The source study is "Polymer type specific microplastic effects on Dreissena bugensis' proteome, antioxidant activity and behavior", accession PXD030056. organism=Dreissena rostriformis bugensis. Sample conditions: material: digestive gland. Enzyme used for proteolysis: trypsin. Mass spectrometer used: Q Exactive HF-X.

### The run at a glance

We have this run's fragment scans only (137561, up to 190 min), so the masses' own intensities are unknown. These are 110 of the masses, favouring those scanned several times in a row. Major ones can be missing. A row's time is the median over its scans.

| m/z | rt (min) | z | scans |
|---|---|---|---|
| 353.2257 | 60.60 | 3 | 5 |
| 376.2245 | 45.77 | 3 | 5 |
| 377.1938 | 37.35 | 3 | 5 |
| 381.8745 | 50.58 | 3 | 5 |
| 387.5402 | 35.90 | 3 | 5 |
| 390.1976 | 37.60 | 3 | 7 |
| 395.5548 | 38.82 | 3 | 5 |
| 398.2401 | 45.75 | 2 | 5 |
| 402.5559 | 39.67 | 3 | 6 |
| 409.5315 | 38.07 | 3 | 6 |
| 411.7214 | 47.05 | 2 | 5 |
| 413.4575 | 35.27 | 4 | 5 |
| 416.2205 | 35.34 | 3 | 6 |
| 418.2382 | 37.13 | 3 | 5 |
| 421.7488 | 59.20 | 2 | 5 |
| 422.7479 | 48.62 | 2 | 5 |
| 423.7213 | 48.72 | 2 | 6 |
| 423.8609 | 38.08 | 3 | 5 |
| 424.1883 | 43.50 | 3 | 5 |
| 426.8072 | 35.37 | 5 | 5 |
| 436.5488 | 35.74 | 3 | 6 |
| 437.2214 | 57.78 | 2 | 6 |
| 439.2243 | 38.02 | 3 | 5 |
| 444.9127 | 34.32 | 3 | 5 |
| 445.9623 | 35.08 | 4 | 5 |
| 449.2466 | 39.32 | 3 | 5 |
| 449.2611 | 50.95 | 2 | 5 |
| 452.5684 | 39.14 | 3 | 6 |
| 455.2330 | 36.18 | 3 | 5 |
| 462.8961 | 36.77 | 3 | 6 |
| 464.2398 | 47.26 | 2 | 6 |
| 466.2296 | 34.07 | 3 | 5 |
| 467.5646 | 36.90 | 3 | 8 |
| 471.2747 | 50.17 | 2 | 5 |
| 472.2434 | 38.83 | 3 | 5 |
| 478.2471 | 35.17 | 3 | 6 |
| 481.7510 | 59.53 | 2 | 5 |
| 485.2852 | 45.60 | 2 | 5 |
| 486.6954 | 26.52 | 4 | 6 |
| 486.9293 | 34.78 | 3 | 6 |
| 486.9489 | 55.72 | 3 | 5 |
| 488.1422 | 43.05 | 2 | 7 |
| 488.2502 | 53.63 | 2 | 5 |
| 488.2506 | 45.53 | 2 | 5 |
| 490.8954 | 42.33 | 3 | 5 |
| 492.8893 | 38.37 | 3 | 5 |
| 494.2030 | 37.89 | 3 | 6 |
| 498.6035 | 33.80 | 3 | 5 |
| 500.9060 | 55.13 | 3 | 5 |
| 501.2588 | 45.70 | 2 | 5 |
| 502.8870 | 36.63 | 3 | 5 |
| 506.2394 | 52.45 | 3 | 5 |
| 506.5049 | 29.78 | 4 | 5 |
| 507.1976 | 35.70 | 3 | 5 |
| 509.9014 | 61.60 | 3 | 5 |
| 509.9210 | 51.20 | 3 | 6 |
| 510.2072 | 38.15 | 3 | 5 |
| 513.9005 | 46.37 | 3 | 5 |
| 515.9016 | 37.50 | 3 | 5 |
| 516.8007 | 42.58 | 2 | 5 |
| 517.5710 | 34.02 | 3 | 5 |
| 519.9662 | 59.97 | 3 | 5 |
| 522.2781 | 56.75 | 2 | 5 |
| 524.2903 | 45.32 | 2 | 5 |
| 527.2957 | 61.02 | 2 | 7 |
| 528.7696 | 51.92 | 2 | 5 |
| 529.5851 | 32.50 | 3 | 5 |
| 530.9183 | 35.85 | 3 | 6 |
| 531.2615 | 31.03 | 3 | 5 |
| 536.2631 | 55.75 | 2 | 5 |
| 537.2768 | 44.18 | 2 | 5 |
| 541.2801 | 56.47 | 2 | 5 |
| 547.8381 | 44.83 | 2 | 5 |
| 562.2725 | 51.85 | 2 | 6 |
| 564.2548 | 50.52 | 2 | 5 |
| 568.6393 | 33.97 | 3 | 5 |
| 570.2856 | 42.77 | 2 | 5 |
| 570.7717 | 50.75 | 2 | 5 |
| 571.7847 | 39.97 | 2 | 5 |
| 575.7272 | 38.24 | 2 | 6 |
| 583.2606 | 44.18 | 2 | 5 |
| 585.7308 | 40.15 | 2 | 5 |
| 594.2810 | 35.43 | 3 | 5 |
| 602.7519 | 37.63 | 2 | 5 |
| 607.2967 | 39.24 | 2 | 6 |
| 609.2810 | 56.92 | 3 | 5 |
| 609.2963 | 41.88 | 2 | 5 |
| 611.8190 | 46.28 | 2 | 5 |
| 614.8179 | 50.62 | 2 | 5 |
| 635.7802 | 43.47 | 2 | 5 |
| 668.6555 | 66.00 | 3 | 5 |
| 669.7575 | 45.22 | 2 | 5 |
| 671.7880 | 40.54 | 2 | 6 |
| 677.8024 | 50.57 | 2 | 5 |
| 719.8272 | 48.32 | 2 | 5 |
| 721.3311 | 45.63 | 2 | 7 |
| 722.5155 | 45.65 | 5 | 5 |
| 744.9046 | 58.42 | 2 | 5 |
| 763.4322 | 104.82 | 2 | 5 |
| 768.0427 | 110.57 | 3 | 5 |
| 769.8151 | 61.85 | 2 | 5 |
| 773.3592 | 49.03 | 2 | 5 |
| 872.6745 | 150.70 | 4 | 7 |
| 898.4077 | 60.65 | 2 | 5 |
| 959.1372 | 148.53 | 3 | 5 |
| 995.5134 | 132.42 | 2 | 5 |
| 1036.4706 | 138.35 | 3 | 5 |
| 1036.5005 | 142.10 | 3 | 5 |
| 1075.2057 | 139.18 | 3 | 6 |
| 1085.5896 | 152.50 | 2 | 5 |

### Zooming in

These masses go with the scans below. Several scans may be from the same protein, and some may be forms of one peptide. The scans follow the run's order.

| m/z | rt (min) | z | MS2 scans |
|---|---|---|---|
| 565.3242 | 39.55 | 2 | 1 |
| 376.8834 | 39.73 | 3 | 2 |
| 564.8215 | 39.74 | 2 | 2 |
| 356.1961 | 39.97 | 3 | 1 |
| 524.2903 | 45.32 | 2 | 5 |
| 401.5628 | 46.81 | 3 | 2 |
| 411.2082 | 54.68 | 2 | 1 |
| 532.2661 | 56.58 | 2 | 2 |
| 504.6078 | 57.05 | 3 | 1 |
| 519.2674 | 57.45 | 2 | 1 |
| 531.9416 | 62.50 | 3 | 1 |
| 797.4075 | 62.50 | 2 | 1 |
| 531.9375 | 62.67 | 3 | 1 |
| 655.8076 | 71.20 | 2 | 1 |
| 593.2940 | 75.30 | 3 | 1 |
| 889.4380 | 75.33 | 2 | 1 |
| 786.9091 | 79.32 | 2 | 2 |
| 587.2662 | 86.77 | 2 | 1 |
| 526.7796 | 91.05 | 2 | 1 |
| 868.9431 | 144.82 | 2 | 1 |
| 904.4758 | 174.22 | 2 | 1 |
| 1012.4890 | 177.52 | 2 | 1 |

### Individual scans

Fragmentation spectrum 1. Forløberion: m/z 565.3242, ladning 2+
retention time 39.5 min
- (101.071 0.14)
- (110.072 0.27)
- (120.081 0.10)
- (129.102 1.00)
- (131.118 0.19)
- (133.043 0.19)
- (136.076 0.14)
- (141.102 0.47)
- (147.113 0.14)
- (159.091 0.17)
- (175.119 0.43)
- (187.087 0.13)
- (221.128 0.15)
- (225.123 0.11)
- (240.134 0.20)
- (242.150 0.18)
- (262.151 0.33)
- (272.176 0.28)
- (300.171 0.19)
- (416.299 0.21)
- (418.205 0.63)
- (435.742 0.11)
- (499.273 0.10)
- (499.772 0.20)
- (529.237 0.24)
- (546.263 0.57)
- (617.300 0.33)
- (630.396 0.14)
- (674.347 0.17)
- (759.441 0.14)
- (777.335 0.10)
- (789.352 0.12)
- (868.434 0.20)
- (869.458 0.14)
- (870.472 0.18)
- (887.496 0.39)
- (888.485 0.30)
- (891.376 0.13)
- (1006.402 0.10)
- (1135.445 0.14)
Sequences that fit:
- LQQEVDKLR with an M+1 precursor (prob. 99%)
Protein: Intermediate filament protein (DPMN_150080, A0A9D4FH12, Dreissena polymorpha)
Fragment ions:
mz,ion
175.119,y1
887.496,y7
416.299,y3
499.772,y8-NH3++
870.472,y7-NH3
242.150,b2
759.441,y6
630.396,y5
101.071,imm(Q)
225.123,b2-NH3
435.742,y7-NH3++
499.273,y8-H2O++

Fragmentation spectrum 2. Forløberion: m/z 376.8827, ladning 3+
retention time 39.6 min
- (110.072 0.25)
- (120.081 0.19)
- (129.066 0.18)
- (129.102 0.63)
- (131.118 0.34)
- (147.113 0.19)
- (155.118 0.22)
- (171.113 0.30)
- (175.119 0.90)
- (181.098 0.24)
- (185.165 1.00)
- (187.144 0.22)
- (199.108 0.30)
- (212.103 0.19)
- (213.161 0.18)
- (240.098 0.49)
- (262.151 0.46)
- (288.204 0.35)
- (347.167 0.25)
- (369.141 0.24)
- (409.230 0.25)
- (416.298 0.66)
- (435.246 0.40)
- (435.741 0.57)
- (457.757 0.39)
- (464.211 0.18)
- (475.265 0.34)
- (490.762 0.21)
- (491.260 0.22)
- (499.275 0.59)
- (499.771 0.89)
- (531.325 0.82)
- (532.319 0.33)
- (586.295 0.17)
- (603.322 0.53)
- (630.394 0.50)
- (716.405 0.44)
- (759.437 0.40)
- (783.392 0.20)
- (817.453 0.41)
Sequences that fit:
- LQQEVDKLR (prob. 98%)
Protein: Intermediate filament protein (DPMN_150080, A0A9D4FH12, Dreissena polymorpha)
Fragment ions:
mz,ion
175.119,y1
499.771,y8-NH3++
531.325,y4
416.298,y3
499.275,y8-H2O++
435.741,y7-NH3++
630.394,y5
435.246,y7-H2O++
759.437,y6
288.204,y2

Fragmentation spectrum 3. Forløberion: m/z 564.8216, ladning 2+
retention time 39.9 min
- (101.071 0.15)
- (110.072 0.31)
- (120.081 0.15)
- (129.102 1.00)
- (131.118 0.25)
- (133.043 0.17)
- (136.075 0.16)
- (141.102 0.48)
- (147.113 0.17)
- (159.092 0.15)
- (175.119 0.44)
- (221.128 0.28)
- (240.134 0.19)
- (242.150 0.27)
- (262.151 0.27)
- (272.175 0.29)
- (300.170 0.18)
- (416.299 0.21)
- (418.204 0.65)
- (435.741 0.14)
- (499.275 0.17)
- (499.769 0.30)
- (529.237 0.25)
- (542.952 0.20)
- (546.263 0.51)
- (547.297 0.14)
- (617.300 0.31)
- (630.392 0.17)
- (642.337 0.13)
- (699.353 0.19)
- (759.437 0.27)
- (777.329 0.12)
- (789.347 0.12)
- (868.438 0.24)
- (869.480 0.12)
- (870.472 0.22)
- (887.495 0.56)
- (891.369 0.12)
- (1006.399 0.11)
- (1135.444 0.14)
Same neutral mass as scan 2, at another charge and at about the same time. Shared peaks include that scan's y1, y3, y5 and y6.
Sequences that fit:
- LQQEVDKLR (prob. 90%)
Protein: Intermediate filament protein (DPMN_150080, A0A9D4FH12, Dreissena polymorpha)
Fragment ions:
mz,ion
887.495,y7
175.119,y1
499.769,y8-NH3++
759.437,y6
242.150,b2
870.472,y7-NH3
416.299,y3
499.275,y8-H2O++
630.392,y5
101.071,imm(Q)
435.741,y7-NH3++
869.480,y7-H2O

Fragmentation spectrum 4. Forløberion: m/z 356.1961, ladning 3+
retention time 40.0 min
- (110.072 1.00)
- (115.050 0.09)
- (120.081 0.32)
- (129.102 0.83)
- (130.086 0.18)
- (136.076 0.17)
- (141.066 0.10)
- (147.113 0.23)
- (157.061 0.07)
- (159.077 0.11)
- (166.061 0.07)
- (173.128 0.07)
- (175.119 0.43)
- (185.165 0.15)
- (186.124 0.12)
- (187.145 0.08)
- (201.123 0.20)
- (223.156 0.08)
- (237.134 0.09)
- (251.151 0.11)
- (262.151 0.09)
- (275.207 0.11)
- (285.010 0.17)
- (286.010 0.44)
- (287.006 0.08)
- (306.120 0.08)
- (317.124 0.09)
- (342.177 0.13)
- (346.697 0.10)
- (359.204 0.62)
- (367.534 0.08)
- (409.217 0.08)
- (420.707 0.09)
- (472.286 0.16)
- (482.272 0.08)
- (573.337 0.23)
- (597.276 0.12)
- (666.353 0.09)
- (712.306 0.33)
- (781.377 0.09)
Sequences that fit:
- ILKDQMYR (prob. 80%)
Protein: RNA-binding protein 15 (DPMN_004839, A0A9D4MTE4, Dreissena polymorpha), if the peptide is right
Fragment ions:
mz,ion
175.119,y1
712.306,y5
136.076,imm(Y)
597.276,y4
420.707,y6++

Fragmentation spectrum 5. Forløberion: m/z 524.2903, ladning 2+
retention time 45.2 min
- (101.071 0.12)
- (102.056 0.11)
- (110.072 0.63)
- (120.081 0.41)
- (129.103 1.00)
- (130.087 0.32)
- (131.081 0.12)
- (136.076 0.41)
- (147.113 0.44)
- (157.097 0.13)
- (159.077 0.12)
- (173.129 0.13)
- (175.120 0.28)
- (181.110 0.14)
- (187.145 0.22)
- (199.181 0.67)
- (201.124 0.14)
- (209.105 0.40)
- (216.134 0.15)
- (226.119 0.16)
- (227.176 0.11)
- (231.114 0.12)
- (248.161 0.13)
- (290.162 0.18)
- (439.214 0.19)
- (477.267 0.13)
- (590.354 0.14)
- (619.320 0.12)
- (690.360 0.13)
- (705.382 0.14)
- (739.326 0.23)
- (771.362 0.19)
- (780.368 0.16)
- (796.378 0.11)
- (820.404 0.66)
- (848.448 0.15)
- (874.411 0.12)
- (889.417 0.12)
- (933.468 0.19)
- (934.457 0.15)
Sequences that fit:
- LIDDLSKDK with an M+1 precursor (prob. 99%)
Protein: Intermediate filament protein (DPMN_150080, A0A9D4FH12, Dreissena polymorpha)
Fragment ions:
mz,ion
129.103,y1-H2O
199.181,a2
820.404,y7
147.113,y1
130.087,y1-NH3
439.214,b4-H2O
705.382,y6
590.354,y5
477.267,y4
227.176,b2

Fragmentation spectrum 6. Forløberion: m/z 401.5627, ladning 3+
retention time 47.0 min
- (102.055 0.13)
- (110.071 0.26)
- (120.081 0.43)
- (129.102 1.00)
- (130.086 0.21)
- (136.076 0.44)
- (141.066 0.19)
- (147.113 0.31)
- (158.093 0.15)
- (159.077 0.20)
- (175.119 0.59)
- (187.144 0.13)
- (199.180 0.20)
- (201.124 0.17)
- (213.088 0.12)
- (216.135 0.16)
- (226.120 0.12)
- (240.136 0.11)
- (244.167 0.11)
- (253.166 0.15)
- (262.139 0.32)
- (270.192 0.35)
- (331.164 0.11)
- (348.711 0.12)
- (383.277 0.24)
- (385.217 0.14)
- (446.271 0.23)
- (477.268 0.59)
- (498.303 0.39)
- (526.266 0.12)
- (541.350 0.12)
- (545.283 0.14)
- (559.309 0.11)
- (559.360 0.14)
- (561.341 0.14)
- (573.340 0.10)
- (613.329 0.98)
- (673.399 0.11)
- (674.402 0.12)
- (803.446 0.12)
Sequences that fit:
- RLIDDLSKDK (prob. 99%)
Protein: Intermediate filament protein (DPMN_150080, A0A9D4FH12, Dreissena polymorpha)
Fragment ions:
mz,ion
129.102,y1-H2O
613.329,b5
477.268,y4
498.303,b4
270.192,b2
262.139,y2
147.113,y1
383.277,b3
130.086,y1-NH3
253.166,b2-NH3

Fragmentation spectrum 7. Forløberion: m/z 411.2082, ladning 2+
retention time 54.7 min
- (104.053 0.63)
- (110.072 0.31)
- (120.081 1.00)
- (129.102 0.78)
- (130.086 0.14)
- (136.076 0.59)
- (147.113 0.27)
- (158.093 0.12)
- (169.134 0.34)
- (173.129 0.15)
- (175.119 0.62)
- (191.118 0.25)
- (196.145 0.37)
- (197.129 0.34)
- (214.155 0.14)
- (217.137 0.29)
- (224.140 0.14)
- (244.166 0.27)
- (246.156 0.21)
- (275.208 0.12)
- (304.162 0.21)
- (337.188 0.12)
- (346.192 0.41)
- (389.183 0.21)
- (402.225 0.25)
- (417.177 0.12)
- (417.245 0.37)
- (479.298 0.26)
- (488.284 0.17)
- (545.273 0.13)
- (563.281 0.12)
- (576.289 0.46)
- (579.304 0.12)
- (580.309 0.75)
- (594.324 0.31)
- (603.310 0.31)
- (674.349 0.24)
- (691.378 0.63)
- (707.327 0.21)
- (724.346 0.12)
Sequences that fit:
- FADLEAR (prob. 90%)
Protein: Intermediate filament protein (DPMN_150080, A0A9D4FH12, Dreissena polymorpha)
Fragment ions:
mz,ion
120.081,imm(F)
175.119,y1
603.310,y5
191.118,a2
674.349,y6
246.156,y2
488.284,y4
158.093,y1-NH3

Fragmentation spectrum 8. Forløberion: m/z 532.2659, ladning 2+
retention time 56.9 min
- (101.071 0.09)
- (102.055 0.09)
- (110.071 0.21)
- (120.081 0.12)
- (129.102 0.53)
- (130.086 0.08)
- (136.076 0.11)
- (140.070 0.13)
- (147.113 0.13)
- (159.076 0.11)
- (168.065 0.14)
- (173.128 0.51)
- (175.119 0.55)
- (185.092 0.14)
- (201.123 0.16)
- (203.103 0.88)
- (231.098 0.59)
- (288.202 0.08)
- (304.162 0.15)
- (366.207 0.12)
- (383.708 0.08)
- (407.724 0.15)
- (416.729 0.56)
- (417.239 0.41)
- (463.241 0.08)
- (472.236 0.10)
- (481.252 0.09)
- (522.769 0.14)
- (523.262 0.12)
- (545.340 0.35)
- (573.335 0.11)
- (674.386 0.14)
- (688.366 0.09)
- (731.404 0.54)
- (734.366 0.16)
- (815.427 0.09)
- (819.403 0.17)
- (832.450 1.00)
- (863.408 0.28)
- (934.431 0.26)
Sequences that fit:
- SIESLETER (prob. 60%)
Protein: Intermediate filament protein (DPMN_150080, A0A9D4FH12, Dreissena polymorpha), if the peptide is right
Fragment ions:
mz,ion
175.119,y1
173.128,a2
863.408,y7
201.123,b2
734.366,y6
304.162,y2
523.262,prec-H2O++
102.055,imm(E)

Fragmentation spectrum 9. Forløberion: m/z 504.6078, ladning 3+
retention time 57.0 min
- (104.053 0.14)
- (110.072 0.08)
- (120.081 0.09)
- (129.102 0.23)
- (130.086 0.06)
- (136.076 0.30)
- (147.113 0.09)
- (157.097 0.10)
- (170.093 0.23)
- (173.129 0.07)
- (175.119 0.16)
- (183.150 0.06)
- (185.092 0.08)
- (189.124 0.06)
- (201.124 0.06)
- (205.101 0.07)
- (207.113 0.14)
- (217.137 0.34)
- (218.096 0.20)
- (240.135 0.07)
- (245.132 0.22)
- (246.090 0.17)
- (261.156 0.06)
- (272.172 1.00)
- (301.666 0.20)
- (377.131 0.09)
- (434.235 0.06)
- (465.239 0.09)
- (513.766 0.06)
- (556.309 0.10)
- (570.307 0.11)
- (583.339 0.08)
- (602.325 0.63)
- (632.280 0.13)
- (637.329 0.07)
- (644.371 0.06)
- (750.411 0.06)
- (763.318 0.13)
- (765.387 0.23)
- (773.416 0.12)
Sequences that fit: none found

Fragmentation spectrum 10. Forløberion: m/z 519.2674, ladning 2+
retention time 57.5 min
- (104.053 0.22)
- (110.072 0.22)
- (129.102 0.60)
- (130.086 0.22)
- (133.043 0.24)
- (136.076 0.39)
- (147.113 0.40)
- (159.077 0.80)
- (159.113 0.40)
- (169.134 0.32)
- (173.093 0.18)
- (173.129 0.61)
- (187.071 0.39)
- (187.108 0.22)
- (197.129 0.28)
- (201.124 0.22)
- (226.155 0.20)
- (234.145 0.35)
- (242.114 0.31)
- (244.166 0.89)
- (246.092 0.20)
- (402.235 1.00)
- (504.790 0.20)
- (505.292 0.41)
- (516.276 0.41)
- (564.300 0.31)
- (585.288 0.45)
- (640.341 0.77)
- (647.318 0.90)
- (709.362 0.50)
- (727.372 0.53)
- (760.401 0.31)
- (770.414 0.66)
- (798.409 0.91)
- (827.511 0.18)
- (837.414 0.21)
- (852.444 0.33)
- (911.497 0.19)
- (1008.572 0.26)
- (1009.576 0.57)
Sequences that fit:
- SLC(cam)ISGVSSK (prob. 90%)
Protein: RNA-binding protein 15 (DPMN_004839, A0A9D4MTE4, Dreissena polymorpha)
Fragment ions:
mz,ion
402.235,y4-H2O
173.129,a2
129.102,y1-H2O
147.113,y1
234.145,y2
564.300,y6
133.043,imm(C(cam))
130.086,y1-NH3
201.124,b2
837.414,y8
Probable second peptide in the scan: RPISADSAIMNPASK (3+), giving y5 516.276, b6 640.341, y6 647.318, b7 727.372, y7 760.401, b8 798.409, b9 911.497

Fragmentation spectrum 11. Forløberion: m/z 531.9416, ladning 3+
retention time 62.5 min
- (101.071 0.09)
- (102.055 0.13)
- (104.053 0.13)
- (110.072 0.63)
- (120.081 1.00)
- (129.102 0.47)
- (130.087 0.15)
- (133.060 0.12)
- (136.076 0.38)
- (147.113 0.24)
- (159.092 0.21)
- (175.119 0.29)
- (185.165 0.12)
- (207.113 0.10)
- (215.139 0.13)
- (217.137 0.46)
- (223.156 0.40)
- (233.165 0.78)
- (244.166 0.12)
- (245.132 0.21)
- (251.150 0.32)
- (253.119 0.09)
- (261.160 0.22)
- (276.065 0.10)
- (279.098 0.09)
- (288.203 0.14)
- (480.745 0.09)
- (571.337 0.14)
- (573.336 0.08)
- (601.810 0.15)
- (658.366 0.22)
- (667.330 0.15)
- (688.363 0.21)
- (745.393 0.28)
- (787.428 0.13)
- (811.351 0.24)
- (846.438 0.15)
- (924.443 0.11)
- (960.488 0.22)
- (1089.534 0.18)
Sequences that fit:
- FIMLENTSSGPNRK (prob. 99%)
Protein: Intermediate filament protein (DPMN_150080, A0A9D4FH12, Dreissena polymorpha)
Fragment ions:
mz,ion
120.081,imm(F)
233.165,a2
129.102,y1-H2O
217.137,internal IM-CO
745.393,y7
147.113,y1
960.488,y9
658.366,y6
261.160,b2
245.132,internal IM
1089.534,y10
667.330,y12++
846.438,y8
130.087,y1-NH3
601.810,y11++
571.337,y5
102.055,imm(E)
104.053,imm(M)
480.745,y9++

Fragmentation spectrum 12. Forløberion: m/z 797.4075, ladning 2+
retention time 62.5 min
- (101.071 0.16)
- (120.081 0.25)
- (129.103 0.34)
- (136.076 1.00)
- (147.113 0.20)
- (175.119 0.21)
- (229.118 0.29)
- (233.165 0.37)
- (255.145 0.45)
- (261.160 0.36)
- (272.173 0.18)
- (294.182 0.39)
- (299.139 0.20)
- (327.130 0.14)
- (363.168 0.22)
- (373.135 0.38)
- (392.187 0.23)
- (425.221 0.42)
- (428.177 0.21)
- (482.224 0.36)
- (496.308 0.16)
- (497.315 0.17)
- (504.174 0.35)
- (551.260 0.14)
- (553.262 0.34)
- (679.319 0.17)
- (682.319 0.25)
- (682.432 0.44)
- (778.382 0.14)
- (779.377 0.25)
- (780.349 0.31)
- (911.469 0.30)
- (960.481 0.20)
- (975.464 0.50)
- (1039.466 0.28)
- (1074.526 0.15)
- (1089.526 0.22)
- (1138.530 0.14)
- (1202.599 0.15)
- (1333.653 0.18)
Same neutral mass as scan 11, at another charge and at about the same time. Recurring here: scan 11's b2, y1, y9 and y10.
Sequences that fit:
- FIMLENTSSGPNRK (prob. 90%)
Protein: Intermediate filament protein (DPMN_150080, A0A9D4FH12, Dreissena polymorpha)
Fragment ions:
mz,ion
233.165,a2
261.160,b2
129.103,y1-H2O
120.081,imm(F)
1089.526,y10
960.481,y9
147.113,y1
1333.653,y12

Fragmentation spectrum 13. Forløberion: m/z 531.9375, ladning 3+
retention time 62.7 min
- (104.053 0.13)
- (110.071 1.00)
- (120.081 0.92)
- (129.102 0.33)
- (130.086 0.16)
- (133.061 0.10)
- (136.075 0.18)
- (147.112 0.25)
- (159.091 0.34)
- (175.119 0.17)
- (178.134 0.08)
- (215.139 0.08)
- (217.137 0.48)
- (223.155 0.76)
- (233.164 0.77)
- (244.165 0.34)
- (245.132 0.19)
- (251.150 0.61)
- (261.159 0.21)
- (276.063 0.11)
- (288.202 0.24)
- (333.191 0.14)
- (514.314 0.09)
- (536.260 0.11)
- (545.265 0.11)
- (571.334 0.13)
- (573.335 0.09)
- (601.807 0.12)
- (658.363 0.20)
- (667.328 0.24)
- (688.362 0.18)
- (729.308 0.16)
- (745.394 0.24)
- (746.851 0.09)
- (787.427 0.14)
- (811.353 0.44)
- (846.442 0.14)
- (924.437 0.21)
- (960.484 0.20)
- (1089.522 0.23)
The same neutral mass as scan 12, at another charge and at about the same time. Shared peaks include scan 12's b2, y1, y9 and y10.
Sequences that fit:
- FIMLENTSSGPNRK (prob. 99%)
Protein: Intermediate filament protein (DPMN_150080, A0A9D4FH12, Dreissena polymorpha)
Fragment ions:
mz,ion
120.081,imm(F)
233.164,a2
129.102,y1-H2O
147.112,y1
745.394,y7
667.328,y12++
1089.522,y10
261.159,b2
960.484,y9
658.363,y6
130.086,y1-NH3
846.442,y8
104.053,imm(M)
571.334,y5
601.807,y11++
545.265,y10++
536.260,y10-H2O++
514.314,y4

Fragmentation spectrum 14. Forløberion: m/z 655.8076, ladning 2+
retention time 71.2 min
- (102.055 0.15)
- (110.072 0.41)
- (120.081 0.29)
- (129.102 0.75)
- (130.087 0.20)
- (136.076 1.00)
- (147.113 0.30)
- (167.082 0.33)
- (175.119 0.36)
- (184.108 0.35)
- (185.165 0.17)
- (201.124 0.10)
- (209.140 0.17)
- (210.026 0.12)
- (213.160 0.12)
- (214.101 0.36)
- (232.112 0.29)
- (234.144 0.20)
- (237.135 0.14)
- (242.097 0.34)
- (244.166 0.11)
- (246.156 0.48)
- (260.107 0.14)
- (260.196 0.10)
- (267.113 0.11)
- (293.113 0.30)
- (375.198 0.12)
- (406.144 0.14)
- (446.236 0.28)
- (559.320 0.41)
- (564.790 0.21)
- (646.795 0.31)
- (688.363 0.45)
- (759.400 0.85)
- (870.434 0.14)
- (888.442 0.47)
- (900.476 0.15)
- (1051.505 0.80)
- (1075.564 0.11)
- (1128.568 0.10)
Sequences that fit:
- QMYEAELAEAR (prob. 99%)
Protein: Intermediate filament protein (DPMN_150080, A0A9D4FH12, Dreissena polymorpha)
Fragment ions:
mz,ion
136.076,imm(Y)
759.400,y7
1051.505,y9
246.156,y2
888.442,y8
688.363,y6
559.320,y5
175.119,y1
242.097,b2-H2O
646.795,prec-H2O++
293.113,internal YE
232.112,a2
446.236,y4
102.055,imm(E)
260.107,b2
870.434,y8-H2O
406.144,b3-NH3
375.198,y3

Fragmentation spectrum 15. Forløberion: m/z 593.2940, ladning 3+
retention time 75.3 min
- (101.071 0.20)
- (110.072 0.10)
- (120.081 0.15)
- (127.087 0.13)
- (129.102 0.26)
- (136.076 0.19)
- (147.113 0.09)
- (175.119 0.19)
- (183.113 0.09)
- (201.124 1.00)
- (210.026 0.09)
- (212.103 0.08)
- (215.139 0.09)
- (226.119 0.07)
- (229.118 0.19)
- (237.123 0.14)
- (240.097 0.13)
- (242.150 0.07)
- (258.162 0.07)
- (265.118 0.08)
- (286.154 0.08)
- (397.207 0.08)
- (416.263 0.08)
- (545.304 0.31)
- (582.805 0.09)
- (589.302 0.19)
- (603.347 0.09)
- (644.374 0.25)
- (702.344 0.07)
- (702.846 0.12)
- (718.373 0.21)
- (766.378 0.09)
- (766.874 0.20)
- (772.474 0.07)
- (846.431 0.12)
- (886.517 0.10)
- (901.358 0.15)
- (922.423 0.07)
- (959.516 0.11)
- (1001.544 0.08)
Sequences that fit:
- DIQQEYDNKVEQIR (prob. 99%)
Protein: Intermediate filament protein (DPMN_150080, A0A9D4FH12, Dreissena polymorpha)
Fragment ions:
mz,ion
201.124,a2
545.304,y4
644.374,y5
766.874,y12-NH3++
101.071,imm(Q)
175.119,y1
229.118,b2
136.076,imm(Y)
702.846,y11-NH3++
886.517,y7
766.378,y12-H2O++
582.805,y9++
416.263,y3
1001.544,y8
242.150,internal IQ
702.344,y11-H2O++
772.474,y6

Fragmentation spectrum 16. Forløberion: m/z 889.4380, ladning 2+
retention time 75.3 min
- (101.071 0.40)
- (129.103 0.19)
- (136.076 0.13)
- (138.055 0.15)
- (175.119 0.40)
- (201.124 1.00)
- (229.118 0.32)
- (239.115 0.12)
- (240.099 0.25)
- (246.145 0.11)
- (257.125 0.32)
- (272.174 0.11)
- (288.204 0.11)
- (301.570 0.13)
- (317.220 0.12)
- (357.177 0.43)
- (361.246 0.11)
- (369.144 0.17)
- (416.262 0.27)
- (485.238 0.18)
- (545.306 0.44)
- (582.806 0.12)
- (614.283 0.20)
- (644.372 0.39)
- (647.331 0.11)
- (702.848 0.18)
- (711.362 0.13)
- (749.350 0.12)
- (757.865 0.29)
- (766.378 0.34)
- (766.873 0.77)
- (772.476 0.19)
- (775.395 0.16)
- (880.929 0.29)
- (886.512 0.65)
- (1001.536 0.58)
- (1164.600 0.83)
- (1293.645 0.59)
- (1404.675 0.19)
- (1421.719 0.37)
Same neutral mass as scan 15, at another charge and at about the same time. Shared peaks include that scan's y1, y3, y4, y5, y6, y7, y8 and y9++.
Sequences that fit:
- DIQQEYDNKVEQIR (prob. 99%)
Protein: Intermediate filament protein (DPMN_150080, A0A9D4FH12, Dreissena polymorpha)
Fragment ions:
mz,ion
201.124,a2
1164.600,y9
766.873,y12-NH3++
886.512,y7
1293.645,y10
1001.536,y8
545.306,y4
357.177,b3
175.119,y1
101.071,imm(Q)
644.372,y5
1421.719,y11
766.378,y12-H2O++
229.118,b2
257.125,internal QQ
880.929,prec-NH3++
416.262,y3
614.283,b5
1404.675,y11-NH3
772.476,y6
485.238,b4
702.848,y11-NH3++
775.395,y12++
711.362,y11++
136.076,imm(Y)
582.806,y9++
288.204,y2
647.331,y10++

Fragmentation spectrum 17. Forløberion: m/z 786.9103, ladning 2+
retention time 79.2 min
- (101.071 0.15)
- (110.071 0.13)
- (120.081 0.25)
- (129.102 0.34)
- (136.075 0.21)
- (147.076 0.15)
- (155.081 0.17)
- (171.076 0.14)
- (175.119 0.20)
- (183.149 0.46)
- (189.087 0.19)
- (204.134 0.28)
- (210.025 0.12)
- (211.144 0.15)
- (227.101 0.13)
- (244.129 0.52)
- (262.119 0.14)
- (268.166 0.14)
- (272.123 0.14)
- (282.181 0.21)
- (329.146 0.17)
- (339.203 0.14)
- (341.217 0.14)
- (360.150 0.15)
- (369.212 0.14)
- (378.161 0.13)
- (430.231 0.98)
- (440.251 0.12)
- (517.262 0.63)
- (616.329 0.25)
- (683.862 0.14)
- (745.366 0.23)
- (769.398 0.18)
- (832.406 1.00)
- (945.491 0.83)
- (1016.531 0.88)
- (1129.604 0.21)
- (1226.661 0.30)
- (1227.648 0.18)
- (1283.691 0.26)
Sequences that fit:
- TSTGPIAISEVSPEGK (prob. 99%)
Protein: Intermediate filament protein (DPMN_150080, A0A9D4FH12, Dreissena polymorpha)
Fragment ions:
mz,ion
832.406,y8
430.231,y4
1016.531,y10
945.491,y9
517.262,y5
183.149,internal PI-CO
129.102,y1-H2O
1226.661,y12
204.134,y2
1283.691,y13
616.329,y6
745.366,y7
1129.604,y11
282.181,internal PIA
189.087,b2
329.146,b4-H2O
155.081,internal GP
211.144,internal PI
339.203,internal GPIA
369.212,internal TGPI
272.123,b3-H2O
268.166,internal GPI
171.076,b2-H2O
683.862,y14-H2O++
227.101,internal PE

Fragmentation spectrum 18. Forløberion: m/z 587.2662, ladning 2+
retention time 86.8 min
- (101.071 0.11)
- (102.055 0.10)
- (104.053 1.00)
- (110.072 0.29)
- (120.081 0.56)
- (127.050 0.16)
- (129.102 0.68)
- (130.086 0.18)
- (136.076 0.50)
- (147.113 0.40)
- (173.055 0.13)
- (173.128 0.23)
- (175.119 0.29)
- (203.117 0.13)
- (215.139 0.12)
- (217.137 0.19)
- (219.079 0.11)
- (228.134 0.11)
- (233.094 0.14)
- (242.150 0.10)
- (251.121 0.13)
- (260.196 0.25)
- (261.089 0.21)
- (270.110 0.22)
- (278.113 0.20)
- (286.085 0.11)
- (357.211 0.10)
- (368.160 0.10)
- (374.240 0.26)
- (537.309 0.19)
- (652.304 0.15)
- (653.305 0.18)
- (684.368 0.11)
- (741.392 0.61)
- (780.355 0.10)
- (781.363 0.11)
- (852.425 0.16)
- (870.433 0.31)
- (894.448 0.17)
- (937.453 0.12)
Sequences that fit:
- GDMEGFYNLK (prob. 99%)
Protein: Intermediate filament protein (DPMN_150080, A0A9D4FH12, Dreissena polymorpha)
Fragment ions:
mz,ion
104.053,imm(M)
129.102,y1-H2O
741.392,y6
120.081,imm(F)
136.076,imm(Y)
147.113,y1
870.433,y7
374.240,y3
260.196,y2
261.089,internal ME
278.113,internal YN
537.309,y4
130.086,y1-NH3
852.425,y7-H2O
233.094,internal ME-CO
173.055,b2
286.085,b3-H2O
228.134,internal NL
684.368,y5
102.055,imm(E)
368.160,internal GFY
357.211,y3-NH3

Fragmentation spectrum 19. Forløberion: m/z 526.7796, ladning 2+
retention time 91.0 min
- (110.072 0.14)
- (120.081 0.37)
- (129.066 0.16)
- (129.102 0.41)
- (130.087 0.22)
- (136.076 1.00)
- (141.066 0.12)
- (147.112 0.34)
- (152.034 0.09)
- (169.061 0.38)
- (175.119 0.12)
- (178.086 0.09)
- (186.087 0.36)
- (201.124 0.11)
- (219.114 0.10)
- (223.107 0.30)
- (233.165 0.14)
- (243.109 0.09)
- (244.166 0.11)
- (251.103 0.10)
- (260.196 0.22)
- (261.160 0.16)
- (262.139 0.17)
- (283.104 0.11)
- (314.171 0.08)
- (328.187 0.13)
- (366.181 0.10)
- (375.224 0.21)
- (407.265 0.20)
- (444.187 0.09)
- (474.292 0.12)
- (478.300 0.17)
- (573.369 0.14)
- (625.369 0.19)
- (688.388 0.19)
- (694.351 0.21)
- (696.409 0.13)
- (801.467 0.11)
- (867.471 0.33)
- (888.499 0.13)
Sequences that fit:
- GQGNAFAFLK (prob. 99%)
Protein: RNA-binding protein 15 (DPMN_004839, A0A9D4MTE4, Dreissena polymorpha)
Fragment ions:
mz,ion
129.102,y1-H2O
169.061,b2-NH3
120.081,imm(F)
186.087,b2
147.112,y1
867.471,y8
260.196,y2
130.087,y1-NH3
407.265,y3
625.369,y5
478.300,y4
696.409,y6
366.181,internal FAF
243.109,b3

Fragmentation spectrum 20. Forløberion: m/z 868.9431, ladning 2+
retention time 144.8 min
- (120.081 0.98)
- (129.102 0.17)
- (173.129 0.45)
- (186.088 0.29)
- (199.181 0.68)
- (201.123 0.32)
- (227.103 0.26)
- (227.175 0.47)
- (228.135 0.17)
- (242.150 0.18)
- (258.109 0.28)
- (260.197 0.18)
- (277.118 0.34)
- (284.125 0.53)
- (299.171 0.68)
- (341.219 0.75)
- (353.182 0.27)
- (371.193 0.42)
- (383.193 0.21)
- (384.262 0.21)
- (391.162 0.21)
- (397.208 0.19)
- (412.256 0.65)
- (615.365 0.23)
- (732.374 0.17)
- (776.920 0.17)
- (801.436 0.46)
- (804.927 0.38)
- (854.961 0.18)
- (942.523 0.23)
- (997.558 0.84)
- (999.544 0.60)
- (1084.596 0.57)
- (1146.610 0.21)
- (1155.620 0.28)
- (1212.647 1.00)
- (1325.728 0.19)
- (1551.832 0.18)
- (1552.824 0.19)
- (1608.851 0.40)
Sequences that fit:
- SIFENFGPIDEIDIK (prob. 90%)
Protein: RNA-binding protein 15 (DPMN_004839, A0A9D4MTE4, Dreissena polymorpha)
Fragment ions:
mz,ion
120.081,imm(F)
999.544,y9
173.129,a2
201.123,b2
942.523,y8
383.193,internal GPID
391.162,internal FEN
1146.610,y10
260.197,y2
129.102,y1-H2O
732.374,y6
Probable second peptide in the scan: LLNAIEQLVGPEIGASPVWNTRPK (3+), giving b2 227.175, b3 341.219, b4 412.256, y6 801.436, y8 997.558, y9 1084.596, y11 1212.647, y14 1551.832, y15 1608.851

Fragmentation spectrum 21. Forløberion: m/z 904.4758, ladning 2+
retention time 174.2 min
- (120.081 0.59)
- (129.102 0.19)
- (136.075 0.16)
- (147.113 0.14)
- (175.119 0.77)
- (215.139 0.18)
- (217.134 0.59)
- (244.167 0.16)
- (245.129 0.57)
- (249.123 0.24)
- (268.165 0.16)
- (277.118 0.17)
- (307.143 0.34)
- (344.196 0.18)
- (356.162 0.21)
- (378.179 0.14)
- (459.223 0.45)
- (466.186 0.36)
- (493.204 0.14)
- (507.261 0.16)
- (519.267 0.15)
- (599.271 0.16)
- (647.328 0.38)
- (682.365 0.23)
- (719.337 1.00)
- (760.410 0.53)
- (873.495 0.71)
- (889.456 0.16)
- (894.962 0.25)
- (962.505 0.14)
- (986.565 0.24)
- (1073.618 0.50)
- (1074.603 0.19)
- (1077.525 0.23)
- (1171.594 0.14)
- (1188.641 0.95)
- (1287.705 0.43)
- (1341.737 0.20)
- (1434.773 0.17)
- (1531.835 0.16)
Sequences that fit:
- EFPFVDSILLQNMVR (prob. 99%)
Protein: MYND-type domain-containing protein (DPMN_079772, A0A9D3YT68, Dreissena polymorpha)
Fragment ions:
mz,ion
1188.641,y10
175.119,y1
873.495,y7
217.134,internal FP-CO
120.081,imm(F)
245.129,internal FP
760.410,y6
1073.618,y9
459.223,internal PFVD
1287.705,y11
647.328,y5
249.123,a2
986.565,y8
356.162,b3-H2O
344.196,internal PFV
1434.773,y12
277.118,b2
1531.835,y13
519.267,y4
Probable second peptide in the scan: GLPAVVTISAPATETLIDGVTLVDAC(cam)K (3+), giving y1 147.113, b3 268.165, y2 307.143, y3 378.179, y4 493.204, y10 1077.525

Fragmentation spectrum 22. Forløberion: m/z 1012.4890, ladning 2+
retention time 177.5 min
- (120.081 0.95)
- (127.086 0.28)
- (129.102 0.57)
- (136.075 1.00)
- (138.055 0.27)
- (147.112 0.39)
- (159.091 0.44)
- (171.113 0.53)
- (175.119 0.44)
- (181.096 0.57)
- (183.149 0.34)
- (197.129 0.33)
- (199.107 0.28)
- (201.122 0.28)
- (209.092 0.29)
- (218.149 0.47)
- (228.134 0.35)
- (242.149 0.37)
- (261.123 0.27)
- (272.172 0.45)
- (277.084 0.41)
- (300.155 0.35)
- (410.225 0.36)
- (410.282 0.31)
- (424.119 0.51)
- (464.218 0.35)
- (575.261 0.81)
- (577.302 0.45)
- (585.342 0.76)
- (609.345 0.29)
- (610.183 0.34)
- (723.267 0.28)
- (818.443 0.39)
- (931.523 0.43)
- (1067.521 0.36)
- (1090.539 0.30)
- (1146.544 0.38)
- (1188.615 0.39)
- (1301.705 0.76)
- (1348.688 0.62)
Sequences that fit:
- M(ox)EM(ox)EGILQELQILMDAK (prob. 99%)
Protein: Intermediate filament protein (DPMN_150080, A0A9D4FH12, Dreissena polymorpha)
Fragment ions:
mz,ion
1301.705,y11
129.102,y1-H2O
424.119,b3
218.149,y2
577.302,y5
931.523,y8
277.084,b2
818.443,y7
147.112,y1
1188.615,y10
300.155,internal EGI
464.218,y4
610.183,b5
201.122,y2-NH3
723.267,b6

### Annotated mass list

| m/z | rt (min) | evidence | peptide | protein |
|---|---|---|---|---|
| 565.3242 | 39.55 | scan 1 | LQQEVDKLR with an M+1 precursor | Intermediate filament protein (A0A9D4FH12) |
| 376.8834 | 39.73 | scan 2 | LQQEVDKLR | Intermediate filament protein (A0A9D4FH12) |
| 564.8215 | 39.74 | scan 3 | LQQEVDKLR | Intermediate filament protein (A0A9D4FH12) |
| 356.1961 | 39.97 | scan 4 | ILKDQMYR (uncertain) | RNA-binding protein 15 (A0A9D4MTE4), if the peptide is right |
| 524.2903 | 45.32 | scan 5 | LIDDLSKDK with an M+1 precursor | Intermediate filament protein (A0A9D4FH12) |
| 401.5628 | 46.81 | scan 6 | RLIDDLSKDK | Intermediate filament protein (A0A9D4FH12) |
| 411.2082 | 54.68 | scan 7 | FADLEAR | Intermediate filament protein (A0A9D4FH12) |
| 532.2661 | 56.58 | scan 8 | SIESLETER (uncertain) | Intermediate filament protein (A0A9D4FH12), if the peptide is right |
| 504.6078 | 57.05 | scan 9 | unlabelled | - |
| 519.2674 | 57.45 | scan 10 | SLC(cam)ISGVSSK | RNA-binding protein 15 (A0A9D4MTE4) |
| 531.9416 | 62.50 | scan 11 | FIMLENTSSGPNRK | Intermediate filament protein (A0A9D4FH12) |
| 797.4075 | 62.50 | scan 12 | FIMLENTSSGPNRK | Intermediate filament protein (A0A9D4FH12) |
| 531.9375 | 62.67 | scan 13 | FIMLENTSSGPNRK | Intermediate filament protein (A0A9D4FH12) |
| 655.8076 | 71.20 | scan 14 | QMYEAELAEAR | Intermediate filament protein (A0A9D4FH12) |
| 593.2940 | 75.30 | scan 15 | DIQQEYDNKVEQIR | Intermediate filament protein (A0A9D4FH12) |
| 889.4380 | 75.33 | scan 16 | DIQQEYDNKVEQIR | Intermediate filament protein (A0A9D4FH12) |
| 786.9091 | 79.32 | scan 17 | TSTGPIAISEVSPEGK | Intermediate filament protein (A0A9D4FH12) |
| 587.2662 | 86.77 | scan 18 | GDMEGFYNLK | Intermediate filament protein (A0A9D4FH12) |
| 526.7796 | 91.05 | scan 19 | GQGNAFAFLK | RNA-binding protein 15 (A0A9D4MTE4) |
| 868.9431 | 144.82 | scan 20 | SIFENFGPIDEIDIK | RNA-binding protein 15 (A0A9D4MTE4) |
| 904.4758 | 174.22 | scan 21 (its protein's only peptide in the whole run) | EFPFVDSILLQNMVR | MYND-type domain-containing protein (A0A9D3YT68) (rests on one peptide) |
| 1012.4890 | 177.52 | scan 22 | M(ox)EM(ox)EGILQELQILMDAK | Intermediate filament protein (A0A9D4FH12) |

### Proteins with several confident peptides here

- Scans 1, 2, 3, 5, 6, 7, 11, 12, 13, 14, 15, 16, 17, 18 and 22: 10 peptides of Intermediate filament protein (DPMN_150080, A0A9D4FH12, Dreissena polymorpha). These scans cover residues 154-174, 247-255, 319-342, 378-384, 422-438 and 512-541 of its 627 residues. Scan 8 may belong here too.
- Scans 10, 19 and 20: 3 peptides of RNA-binding protein 15 (DPMN_004839, A0A9D4MTE4, Dreissena polymorpha). These scans cover residues 82-91, 284-298 and 303-312 of its 721 residues. Scan 4 may belong here too.